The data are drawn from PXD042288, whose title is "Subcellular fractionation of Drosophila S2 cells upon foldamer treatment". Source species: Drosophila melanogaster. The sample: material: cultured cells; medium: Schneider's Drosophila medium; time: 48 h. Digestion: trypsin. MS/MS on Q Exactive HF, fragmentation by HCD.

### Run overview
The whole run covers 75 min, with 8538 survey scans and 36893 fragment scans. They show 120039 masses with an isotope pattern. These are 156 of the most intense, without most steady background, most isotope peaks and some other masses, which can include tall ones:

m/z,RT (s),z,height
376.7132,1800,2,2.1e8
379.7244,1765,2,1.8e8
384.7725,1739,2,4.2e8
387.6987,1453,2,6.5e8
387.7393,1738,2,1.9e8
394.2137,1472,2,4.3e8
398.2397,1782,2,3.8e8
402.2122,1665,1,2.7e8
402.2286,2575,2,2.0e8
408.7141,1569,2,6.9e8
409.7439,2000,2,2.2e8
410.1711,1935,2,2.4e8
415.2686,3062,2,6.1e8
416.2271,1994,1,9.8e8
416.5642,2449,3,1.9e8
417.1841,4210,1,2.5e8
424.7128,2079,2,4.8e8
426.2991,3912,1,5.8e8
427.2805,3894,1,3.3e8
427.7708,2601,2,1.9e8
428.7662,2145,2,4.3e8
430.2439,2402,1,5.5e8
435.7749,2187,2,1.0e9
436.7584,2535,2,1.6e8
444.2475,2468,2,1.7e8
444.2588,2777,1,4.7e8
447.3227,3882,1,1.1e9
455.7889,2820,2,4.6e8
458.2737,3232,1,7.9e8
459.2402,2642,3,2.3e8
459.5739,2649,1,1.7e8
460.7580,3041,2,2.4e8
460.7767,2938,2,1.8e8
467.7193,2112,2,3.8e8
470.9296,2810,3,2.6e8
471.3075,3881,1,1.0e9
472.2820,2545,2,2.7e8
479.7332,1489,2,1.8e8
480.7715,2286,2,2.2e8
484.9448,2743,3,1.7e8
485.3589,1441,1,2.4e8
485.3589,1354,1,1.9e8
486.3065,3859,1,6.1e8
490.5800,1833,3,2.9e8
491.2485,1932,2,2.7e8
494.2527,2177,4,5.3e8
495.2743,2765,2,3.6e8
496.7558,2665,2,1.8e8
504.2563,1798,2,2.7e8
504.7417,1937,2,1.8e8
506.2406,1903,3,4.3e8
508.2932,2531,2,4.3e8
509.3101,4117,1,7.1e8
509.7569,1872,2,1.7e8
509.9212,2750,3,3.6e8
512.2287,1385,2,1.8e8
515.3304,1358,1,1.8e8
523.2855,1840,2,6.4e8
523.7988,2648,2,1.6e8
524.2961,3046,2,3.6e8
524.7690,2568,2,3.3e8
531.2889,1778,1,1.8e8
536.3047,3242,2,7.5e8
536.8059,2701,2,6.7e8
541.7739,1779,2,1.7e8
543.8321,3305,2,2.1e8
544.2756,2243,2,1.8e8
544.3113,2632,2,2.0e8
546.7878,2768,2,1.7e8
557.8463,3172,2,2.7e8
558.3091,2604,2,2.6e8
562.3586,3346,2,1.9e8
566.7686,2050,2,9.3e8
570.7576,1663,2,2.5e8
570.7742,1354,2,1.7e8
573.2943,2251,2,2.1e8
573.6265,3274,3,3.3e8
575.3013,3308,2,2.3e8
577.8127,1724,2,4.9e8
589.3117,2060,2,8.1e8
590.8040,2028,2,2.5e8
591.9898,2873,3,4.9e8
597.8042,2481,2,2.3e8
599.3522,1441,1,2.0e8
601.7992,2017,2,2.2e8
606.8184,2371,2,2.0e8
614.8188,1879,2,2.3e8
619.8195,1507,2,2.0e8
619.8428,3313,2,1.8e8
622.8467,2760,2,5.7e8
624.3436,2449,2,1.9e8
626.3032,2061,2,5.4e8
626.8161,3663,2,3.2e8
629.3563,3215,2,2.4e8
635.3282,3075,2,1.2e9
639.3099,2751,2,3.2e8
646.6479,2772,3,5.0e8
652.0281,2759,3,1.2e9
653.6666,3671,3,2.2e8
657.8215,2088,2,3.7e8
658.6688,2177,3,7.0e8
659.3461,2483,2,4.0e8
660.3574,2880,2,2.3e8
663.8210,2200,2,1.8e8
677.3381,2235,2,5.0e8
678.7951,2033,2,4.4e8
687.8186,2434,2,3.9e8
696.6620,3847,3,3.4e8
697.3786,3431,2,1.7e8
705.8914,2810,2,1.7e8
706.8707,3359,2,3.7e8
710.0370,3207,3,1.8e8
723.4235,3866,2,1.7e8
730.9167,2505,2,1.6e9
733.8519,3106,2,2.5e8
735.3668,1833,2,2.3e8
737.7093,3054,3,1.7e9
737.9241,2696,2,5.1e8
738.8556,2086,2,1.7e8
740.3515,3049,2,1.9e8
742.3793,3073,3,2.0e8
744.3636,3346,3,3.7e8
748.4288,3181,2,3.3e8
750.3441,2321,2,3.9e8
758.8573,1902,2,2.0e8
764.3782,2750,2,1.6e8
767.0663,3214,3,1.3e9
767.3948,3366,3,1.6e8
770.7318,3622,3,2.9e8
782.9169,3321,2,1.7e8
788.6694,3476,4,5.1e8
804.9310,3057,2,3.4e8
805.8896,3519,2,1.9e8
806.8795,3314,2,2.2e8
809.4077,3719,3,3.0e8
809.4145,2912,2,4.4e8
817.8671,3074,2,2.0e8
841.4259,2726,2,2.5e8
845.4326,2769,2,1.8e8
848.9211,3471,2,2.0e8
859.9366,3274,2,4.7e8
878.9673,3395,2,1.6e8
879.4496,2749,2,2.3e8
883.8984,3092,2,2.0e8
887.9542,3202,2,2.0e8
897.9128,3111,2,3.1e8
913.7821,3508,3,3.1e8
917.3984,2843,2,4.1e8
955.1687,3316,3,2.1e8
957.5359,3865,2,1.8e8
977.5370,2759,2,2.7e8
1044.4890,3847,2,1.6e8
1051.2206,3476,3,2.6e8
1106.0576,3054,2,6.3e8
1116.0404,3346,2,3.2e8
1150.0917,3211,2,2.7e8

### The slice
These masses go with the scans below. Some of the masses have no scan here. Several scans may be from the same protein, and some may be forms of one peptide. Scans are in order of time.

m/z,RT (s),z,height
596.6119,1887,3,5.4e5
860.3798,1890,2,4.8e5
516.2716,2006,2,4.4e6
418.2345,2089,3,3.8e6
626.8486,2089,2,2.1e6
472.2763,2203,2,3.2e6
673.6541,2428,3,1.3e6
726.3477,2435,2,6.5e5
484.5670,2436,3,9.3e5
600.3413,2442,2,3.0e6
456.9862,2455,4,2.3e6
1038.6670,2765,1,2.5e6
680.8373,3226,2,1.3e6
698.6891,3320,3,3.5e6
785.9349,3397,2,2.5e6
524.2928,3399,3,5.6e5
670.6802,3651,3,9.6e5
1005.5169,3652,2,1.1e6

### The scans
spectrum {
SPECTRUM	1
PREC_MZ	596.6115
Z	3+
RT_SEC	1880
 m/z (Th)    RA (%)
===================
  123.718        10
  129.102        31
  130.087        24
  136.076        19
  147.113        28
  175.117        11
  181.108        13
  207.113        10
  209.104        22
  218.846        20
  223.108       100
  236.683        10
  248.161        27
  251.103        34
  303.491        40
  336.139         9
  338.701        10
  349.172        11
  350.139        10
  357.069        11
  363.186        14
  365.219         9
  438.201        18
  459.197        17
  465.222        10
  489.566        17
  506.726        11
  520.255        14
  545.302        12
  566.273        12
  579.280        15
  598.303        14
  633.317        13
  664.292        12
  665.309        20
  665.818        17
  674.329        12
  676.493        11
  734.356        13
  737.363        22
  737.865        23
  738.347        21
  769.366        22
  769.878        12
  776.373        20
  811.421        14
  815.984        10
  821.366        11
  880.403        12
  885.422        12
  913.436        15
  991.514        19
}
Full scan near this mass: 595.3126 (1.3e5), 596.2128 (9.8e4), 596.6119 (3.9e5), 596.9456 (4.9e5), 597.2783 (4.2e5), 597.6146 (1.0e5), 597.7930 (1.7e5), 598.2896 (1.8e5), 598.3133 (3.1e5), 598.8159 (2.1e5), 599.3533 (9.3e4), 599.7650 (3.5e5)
What it could be:
- SYAHFGIHHEM(ox)LSDK, very high, 99%
Explained peaks:
129.102 y1-H2O
130.087 y1-NH3
136.076 imm Y
147.113 y1
181.108 internal AH-CO
209.104 internal AH
223.108 a2
251.103 b2
349.172 y3
438.201 y7++
459.197 b4
489.566 y12+++
506.726 y8++
633.317 y11-CH4SO++
665.309 y11++
737.363 y13-CH4SO++
737.865 y13-CH4SO++ isotope
738.347 y6
769.366 y13++
776.373 b7
821.366 b14++
913.436 b8

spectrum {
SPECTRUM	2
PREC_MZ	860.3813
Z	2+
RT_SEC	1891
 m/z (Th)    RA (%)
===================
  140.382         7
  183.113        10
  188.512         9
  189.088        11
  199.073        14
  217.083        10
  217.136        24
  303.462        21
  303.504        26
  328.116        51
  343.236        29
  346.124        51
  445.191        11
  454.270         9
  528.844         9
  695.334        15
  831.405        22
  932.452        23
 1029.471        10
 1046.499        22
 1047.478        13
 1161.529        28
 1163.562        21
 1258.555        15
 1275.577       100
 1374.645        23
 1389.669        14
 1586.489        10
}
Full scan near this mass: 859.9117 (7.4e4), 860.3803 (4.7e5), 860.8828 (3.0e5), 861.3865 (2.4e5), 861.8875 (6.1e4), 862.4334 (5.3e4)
What it could be:
- DTEVNDNTTEEEPVK, very high, 99%
Explained peaks:
189.088 a2
199.073 b2-H2O
217.083 b2
328.116 b3-H2O
343.236 y3
346.124 b3
445.191 b4
454.270 y4-H2O
831.405 y7
932.452 y8
1029.471 y9-NH3
1046.499 y9
1161.529 y10
1258.555 y11-NH3
1275.577 y11
1374.645 y12

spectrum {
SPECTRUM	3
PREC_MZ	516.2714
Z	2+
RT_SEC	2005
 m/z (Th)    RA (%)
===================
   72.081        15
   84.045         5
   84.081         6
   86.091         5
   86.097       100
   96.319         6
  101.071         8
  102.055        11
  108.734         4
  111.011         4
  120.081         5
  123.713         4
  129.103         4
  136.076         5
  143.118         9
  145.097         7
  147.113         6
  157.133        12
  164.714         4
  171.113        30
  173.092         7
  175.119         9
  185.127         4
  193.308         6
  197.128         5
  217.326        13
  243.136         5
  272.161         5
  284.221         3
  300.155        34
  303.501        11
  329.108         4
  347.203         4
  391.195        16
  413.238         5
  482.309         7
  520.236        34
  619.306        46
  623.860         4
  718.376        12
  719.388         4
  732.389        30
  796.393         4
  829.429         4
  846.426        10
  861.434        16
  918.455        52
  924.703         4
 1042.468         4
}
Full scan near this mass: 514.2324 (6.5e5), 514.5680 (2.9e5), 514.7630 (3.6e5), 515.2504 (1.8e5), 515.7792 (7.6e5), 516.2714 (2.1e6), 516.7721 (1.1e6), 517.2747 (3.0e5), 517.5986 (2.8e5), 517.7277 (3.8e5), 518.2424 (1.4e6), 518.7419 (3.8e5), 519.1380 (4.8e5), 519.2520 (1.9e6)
What it could be:
- IGELVESER, very high, 99%
Explained peaks:
72.081 imm V
84.045 imm E-H2O
86.097 imm L/I
102.055 imm E
143.118 a2
171.113 b2
175.119 y1
243.136 internal EL
272.161 a3
300.155 b3
391.195 y3
413.238 b4
520.236 y4
619.306 y5
732.389 y6
861.434 y7
918.455 y8

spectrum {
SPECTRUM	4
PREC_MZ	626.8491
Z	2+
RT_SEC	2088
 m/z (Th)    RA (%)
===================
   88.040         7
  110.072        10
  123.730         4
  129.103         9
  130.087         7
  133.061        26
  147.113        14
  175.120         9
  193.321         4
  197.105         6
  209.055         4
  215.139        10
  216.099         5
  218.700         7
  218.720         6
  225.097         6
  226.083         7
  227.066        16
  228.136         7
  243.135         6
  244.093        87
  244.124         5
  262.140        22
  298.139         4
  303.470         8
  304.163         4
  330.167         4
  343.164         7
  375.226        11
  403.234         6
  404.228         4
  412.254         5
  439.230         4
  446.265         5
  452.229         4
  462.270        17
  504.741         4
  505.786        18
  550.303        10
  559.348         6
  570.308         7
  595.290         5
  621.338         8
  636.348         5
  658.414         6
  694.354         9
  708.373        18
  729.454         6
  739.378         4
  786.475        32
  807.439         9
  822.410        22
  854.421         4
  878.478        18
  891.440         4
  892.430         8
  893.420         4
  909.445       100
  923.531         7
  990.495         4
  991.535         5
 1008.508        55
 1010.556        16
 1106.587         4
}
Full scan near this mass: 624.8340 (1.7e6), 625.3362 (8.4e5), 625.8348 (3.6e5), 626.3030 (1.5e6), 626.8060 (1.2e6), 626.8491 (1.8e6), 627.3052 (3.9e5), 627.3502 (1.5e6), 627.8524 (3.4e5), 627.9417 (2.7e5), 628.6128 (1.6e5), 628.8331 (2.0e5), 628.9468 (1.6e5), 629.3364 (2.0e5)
What it could be:
- LESHGAVLALDK, very high, 99%
Explained peaks:
88.040 imm D
110.072 imm H
129.103 y1-H2O
130.087 y1-NH3
147.113 y1
215.139 a2
228.136 internal GAV
243.135 b2
262.140 y2
330.167 b3
375.226 y3
404.228 b8++
446.265 y4
462.270 y9++
505.786 y10++
559.348 y5
570.308 y11++
595.290 b6
658.414 y6
694.354 b7
729.454 y7
786.475 y8
807.439 b8
878.478 b9
923.531 y9
1010.556 y10
1106.587 b11

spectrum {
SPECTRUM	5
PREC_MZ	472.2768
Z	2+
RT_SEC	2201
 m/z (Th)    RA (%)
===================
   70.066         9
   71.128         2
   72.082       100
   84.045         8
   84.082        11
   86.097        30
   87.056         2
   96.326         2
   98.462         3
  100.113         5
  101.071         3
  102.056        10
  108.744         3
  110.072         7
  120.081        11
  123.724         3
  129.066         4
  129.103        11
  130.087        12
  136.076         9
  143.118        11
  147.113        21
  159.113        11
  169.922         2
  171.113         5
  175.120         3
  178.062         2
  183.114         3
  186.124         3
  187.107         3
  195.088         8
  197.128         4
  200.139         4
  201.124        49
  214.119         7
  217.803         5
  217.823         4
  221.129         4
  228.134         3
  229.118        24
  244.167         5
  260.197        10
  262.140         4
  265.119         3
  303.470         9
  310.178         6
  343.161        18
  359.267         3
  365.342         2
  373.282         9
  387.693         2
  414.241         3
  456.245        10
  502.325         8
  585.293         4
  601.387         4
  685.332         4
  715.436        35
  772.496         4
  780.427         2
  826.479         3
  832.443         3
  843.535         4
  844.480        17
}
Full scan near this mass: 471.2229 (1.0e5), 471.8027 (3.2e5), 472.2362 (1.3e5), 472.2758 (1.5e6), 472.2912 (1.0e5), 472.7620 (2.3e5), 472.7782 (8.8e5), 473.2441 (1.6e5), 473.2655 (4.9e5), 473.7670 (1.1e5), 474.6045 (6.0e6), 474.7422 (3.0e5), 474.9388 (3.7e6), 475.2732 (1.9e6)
What it could be:
- VENVELIK, very high, 99%
Explained peaks:
72.082 imm V
84.045 imm E-H2O
84.082 imm K-NH3
86.097 imm L/I
87.056 imm N
102.056 imm E
129.103 y1-H2O
130.087 y1-NH3
147.113 y1
186.124 internal NV-CO
201.124 a2
214.119 internal NV
229.118 b2
260.197 y2
343.161 b3
373.282 y3
456.245 internal NVEL
502.325 y4
601.387 y5
715.436 y6
844.480 y7

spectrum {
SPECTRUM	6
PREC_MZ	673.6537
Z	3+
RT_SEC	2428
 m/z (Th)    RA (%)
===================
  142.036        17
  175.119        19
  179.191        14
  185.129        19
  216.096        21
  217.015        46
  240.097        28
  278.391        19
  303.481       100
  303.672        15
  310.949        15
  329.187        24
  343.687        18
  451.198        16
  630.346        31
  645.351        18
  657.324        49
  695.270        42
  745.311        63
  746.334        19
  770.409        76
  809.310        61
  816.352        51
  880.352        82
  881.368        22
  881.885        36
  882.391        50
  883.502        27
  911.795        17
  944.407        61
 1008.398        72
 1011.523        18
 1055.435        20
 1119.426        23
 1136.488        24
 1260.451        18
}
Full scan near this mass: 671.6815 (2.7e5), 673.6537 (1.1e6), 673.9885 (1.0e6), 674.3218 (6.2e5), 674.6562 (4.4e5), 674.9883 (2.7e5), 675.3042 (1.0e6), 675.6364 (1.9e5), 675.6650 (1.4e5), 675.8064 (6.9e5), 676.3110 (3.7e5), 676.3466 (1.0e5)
What it could be:
- IAEQSQLLQQANEDM(ox)ER, very high, 99%
Explained peaks:
175.119 y1
185.129 b2
451.198 y3
657.324 b6
695.270 y5
745.311 y6-CH4SO
770.409 b7
809.310 y6
816.352 y7-CH4SO
880.352 y7
883.502 b8
944.407 y8-CH4SO
1008.398 y8
1119.426 y9-NH3

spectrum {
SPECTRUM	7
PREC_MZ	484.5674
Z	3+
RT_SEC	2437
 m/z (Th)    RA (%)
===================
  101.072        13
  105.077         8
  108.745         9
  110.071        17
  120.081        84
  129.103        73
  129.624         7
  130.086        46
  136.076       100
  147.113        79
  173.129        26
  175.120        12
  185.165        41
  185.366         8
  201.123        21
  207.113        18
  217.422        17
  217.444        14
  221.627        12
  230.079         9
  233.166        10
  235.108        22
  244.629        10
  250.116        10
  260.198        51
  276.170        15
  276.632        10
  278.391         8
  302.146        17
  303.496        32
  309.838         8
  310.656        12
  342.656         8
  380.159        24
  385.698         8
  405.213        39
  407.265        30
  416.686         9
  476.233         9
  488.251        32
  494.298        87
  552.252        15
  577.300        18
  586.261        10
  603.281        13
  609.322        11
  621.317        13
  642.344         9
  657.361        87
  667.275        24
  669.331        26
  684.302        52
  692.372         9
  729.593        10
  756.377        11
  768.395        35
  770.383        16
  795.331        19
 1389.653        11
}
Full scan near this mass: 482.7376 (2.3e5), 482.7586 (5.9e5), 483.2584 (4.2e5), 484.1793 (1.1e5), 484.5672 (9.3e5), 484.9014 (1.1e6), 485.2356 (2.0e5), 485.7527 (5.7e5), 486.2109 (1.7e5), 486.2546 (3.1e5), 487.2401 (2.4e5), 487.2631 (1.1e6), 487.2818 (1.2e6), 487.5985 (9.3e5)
What it could be:
- KFEM(ox)DQYSFIK, very high, 99%
Explained peaks:
101.072 imm Q
120.081 imm F
129.103 y1-H2O
130.086 y1-NH3
136.076 imm Y
147.113 y1
207.113 internal SF-CO
235.108 internal SF
260.198 y2
276.170 b2
276.632 b4++
405.213 b3
407.265 y3
488.251 b4-CH4SO
494.298 y4
552.252 b4
603.281 b5-CH4SO
657.361 y5
667.275 b5
768.395 y6-NH3
795.331 b6

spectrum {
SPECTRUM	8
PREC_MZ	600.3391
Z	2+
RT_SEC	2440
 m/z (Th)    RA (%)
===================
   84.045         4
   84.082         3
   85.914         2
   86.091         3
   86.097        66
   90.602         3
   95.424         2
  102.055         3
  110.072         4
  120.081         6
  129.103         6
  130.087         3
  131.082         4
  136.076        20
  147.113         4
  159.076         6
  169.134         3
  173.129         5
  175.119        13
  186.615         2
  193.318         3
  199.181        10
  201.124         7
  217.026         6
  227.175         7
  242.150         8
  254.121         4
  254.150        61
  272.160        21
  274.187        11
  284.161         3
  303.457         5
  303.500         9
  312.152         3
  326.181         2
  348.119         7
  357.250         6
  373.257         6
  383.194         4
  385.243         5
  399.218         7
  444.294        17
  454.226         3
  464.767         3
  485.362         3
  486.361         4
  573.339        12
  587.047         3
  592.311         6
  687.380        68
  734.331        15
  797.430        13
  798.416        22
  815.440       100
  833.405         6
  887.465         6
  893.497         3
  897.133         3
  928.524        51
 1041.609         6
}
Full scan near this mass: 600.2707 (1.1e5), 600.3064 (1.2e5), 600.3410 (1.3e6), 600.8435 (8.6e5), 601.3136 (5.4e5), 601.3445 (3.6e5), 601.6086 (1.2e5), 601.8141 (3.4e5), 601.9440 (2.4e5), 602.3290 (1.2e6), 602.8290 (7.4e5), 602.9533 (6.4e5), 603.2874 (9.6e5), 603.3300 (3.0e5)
What it could be:
- ASLLQNEAVVR, very high, 99%
Explained peaks:
84.045 imm E-H2O
86.097 imm L/I
102.055 imm E
131.082 a2
159.076 b2
173.129 internal SL-CO
175.119 y1
199.181 internal LL-CO
201.124 internal SL
227.175 internal LL
242.150 internal LQ
254.150 b3-H2O
272.160 b3
274.187 y2
357.250 a4
373.257 y3
385.243 b4
399.218 y7-H2O++
444.294 y4
464.767 y8++
573.339 y5
687.380 y6
797.430 y7-H2O
798.416 y7-NH3
815.440 y7
928.524 y8
1041.609 y9

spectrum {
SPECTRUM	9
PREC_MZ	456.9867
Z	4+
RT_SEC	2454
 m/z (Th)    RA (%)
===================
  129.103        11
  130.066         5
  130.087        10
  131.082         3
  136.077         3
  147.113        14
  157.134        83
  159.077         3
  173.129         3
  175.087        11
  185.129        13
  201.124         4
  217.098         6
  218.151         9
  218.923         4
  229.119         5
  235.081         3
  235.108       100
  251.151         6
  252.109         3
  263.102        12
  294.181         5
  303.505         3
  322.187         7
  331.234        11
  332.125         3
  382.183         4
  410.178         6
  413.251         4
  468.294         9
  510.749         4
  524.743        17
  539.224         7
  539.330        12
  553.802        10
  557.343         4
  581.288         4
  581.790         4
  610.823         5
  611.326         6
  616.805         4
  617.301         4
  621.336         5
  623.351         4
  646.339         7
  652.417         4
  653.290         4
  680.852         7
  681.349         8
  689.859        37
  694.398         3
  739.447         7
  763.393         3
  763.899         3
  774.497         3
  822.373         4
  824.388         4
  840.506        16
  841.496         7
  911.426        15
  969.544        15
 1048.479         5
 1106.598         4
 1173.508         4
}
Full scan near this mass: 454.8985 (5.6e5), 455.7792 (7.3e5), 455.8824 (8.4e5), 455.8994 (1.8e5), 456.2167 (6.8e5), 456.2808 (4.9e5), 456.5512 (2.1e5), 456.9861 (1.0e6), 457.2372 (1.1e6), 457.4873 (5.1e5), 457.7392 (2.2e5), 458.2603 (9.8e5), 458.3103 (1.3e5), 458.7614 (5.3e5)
What it could be:
- AIDFSANHETSLAHLAK, very high, 99%
Explained peaks:
129.103 y1-H2O
130.087 y1-NH3
131.082 internal SA-CO
147.113 y1
157.134 a2
159.077 internal SA
185.129 b2
201.124 y2-NH3
217.098 internal FS-H2O
218.151 y2
229.119 internal ID
235.108 internal FS
251.151 internal HL
252.109 internal NH
263.102 internal DF
322.187 internal LAH
331.234 y3
410.178 internal SANH
468.294 y4
539.330 y5
553.802 y10++
610.823 y11++
611.326 y11++ isotope
646.339 y12++
652.417 y6
680.852 y13-H2O++
681.349 y13-NH3++
689.859 y13++
739.447 y7
763.393 y14++
763.899 y14++ isotope
969.544 y9
1106.598 y10

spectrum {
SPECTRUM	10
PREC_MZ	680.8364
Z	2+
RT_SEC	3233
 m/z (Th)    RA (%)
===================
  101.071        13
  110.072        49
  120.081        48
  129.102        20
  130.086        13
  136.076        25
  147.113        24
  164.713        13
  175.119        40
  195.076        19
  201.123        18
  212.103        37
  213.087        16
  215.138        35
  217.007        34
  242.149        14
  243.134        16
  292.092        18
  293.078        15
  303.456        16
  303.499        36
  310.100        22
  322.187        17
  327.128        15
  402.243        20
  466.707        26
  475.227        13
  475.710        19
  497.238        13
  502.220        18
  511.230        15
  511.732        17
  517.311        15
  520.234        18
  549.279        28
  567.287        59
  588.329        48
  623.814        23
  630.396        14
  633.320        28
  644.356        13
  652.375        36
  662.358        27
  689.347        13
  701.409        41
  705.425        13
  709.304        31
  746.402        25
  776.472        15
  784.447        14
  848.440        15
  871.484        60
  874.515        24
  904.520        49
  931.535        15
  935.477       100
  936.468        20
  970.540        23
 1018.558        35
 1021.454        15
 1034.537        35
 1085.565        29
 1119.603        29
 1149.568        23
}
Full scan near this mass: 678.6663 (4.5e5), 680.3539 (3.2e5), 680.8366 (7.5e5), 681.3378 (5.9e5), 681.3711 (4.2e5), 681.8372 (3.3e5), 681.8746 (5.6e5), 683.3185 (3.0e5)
What it could be:
- NPDVSM(ox)LWNIR, very high, 99%
Explained peaks:
175.119 y1
195.076 b2-NH3
212.103 b2
310.100 b3-NH3
327.128 b3
402.243 y3
588.329 y4
623.814 y10++
701.409 y5
784.447 y6-CH4SO
848.440 y6
935.477 y7
970.540 y8-CH4SO
1034.537 y8
1085.565 y9-CH4SO
1149.568 y9

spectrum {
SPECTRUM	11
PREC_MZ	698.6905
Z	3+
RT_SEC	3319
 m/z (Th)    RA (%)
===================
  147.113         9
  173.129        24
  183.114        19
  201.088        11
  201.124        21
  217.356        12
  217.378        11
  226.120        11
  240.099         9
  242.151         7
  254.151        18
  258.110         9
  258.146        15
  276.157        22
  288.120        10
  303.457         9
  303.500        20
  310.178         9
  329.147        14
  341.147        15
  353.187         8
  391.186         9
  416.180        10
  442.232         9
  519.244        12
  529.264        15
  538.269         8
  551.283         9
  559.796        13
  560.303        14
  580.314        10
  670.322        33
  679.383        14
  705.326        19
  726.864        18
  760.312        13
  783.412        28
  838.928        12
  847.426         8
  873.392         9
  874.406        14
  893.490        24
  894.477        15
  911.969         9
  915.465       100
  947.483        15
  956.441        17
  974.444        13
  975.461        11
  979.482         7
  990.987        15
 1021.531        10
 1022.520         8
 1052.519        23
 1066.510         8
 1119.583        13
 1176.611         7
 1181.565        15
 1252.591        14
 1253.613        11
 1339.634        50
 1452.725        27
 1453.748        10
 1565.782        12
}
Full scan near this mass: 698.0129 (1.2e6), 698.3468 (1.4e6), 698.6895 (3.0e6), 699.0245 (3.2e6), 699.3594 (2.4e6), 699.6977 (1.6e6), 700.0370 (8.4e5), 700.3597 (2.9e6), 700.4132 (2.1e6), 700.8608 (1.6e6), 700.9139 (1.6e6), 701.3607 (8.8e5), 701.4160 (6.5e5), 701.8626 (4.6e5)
What it could be:
- ISAEQLLSAEHPLWQDEK, very high, 99%
Explained peaks:
147.113 y1
173.129 a2
183.114 b2-H2O
201.088 internal AE
201.124 b2
240.099 internal EQ-H2O
242.151 internal QL
254.151 b3-H2O
258.110 internal EQ
258.146 y2-H2O
276.157 y2
288.120 internal SAE
329.147 internal AEQ
391.186 y3
416.180 internal SAEQ
442.232 internal AEQL
519.244 y4
529.264 b5
670.322 y11++
705.326 y5
726.864 y12++
783.412 y13++
838.928 y14-NH3++
847.426 y14++
911.969 y15++
915.465 y7
947.483 y16++
990.987 y17++
1052.519 y8
1181.565 y9
1252.591 y10
1339.634 y11
1452.725 y12
1565.782 y13

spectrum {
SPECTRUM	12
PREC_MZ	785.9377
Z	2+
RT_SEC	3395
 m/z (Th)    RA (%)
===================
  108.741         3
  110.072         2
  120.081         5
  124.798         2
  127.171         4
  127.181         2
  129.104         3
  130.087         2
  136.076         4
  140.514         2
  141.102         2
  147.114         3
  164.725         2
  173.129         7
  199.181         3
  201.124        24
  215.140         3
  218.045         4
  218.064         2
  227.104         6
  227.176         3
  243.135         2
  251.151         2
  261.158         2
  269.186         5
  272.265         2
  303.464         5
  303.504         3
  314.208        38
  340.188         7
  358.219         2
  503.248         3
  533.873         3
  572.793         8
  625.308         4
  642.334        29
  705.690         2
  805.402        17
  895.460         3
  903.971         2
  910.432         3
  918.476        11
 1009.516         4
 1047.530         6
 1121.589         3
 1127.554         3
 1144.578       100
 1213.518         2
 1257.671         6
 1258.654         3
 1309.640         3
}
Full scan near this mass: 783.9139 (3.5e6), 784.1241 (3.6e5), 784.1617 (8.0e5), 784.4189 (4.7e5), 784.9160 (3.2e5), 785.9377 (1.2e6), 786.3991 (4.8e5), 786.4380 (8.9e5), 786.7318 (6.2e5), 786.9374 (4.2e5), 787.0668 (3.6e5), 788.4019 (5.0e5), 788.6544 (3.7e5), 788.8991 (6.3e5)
What it could be:
- SLLLPELYPNQQR, high, 90%
Explained peaks:
136.076 imm Y
173.129 a2
199.181 internal LL-CO
201.124 b2
215.140 internal EL-CO
227.104 internal PE
227.176 internal LL
243.135 internal EL
314.208 b3
340.188 internal LPE
503.248 internal PELY
572.793 y9++
625.308 y5-NH3
642.334 y5
805.402 y6
918.476 y7
1047.530 y8
1127.554 y9-NH3
1144.578 y9
1257.671 y10

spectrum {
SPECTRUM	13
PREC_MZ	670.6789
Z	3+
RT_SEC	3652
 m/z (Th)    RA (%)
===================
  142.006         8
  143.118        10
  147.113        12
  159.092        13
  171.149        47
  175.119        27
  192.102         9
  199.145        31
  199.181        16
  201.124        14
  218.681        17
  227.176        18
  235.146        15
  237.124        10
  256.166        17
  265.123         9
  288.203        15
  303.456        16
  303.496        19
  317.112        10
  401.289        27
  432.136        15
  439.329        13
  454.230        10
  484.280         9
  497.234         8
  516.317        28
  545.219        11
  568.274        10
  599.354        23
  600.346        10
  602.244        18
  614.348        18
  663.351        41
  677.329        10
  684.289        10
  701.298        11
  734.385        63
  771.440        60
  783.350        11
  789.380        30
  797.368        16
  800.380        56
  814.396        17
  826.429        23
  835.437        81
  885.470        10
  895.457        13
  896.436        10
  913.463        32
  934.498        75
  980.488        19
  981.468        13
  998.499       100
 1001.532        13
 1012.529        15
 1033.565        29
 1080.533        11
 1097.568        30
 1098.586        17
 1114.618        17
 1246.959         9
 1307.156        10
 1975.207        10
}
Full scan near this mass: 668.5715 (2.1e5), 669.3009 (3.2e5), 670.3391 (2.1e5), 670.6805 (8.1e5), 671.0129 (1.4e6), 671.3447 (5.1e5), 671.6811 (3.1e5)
What it could be:
- VVGIDNSDIVYTAM(ox)DIIR, very high, 99%
Explained peaks:
171.149 a2
175.119 y1
199.145 b2
256.166 b3
288.203 y2
317.112 internal DNS
401.289 y3
432.136 internal DNSD
484.280 b5
516.317 y4
599.354 y5-CH4SO
663.351 y5
734.385 y6
771.440 y7-CH4SO
783.350 b8-NH3
800.380 b8
835.437 y7
885.470 a9
895.457 b9-H2O
896.436 b9-NH3
913.463 b9
934.498 y8-CH4SO
980.488 y8-H2O
981.468 y8-NH3
998.499 y8
1012.529 b10
1033.565 y9-CH4SO
1080.533 y9-NH3
1097.568 y9
Another precursor seems to contribute: LLIVIPTWEEK, charge 2, m/z 670.90; its peaks: y1 147.113, b2 227.176, b4 439.329, y6 789.380, y8 1001.532, y9 1114.618

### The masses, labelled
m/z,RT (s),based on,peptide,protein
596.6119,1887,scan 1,SYAHFGIHHEM(ox)LSDK,Art3
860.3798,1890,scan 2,DTEVNDNTTEEEPVK,Art3
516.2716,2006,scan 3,IGELVESER,Cyt-b5
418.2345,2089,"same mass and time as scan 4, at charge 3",LESHGAVLALDK,RabGGTa
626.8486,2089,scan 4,LESHGAVLALDK,RabGGTa
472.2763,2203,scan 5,VENVELIK,Art3
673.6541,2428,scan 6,IAEQSQLLQQANEDM(ox)ER,Art3
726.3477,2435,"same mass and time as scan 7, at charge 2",KFEM(ox)DQYSFIK,Art3
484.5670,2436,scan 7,KFEM(ox)DQYSFIK,Art3
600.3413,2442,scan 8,ASLLQNEAVVR,Art3
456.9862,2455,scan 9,AIDFSANHETSLAHLAK,RabGGTa
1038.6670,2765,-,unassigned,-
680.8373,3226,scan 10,NPDVSM(ox)LWNIR,RabGGTa
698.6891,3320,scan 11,ISAEQLLSAEHPLWQDEK,Art3
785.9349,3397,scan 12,SLLLPELYPNQQR,RabGGTa
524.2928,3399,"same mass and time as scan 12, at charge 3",SLLLPELYPNQQR,RabGGTa
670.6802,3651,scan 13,VVGIDNSDIVYTAM(ox)DIIR,Art3
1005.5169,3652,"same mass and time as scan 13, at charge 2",VVGIDNSDIVYTAM(ox)DIIR,Art3

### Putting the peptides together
- Scans 1, 2, 5, 6, 7, 8, 11 and 13: 8 peptides of type I protein arginine methyltransferase (Art3, Q9VFB3). These scans cover residues 3-17, 83-93, 103-120, 156-172, 211-225, 233-243, 269-286 and 290-297 of its 516 residues.
- Scans 4, 9, 10 and 12: 4 peptides of Geranylgeranyl transferase type-2 subunit alpha (RabGGTa, Q9VN77). These scans cover residues 59-69, 217-229, 283-294 and 413-429 of its 515 residues.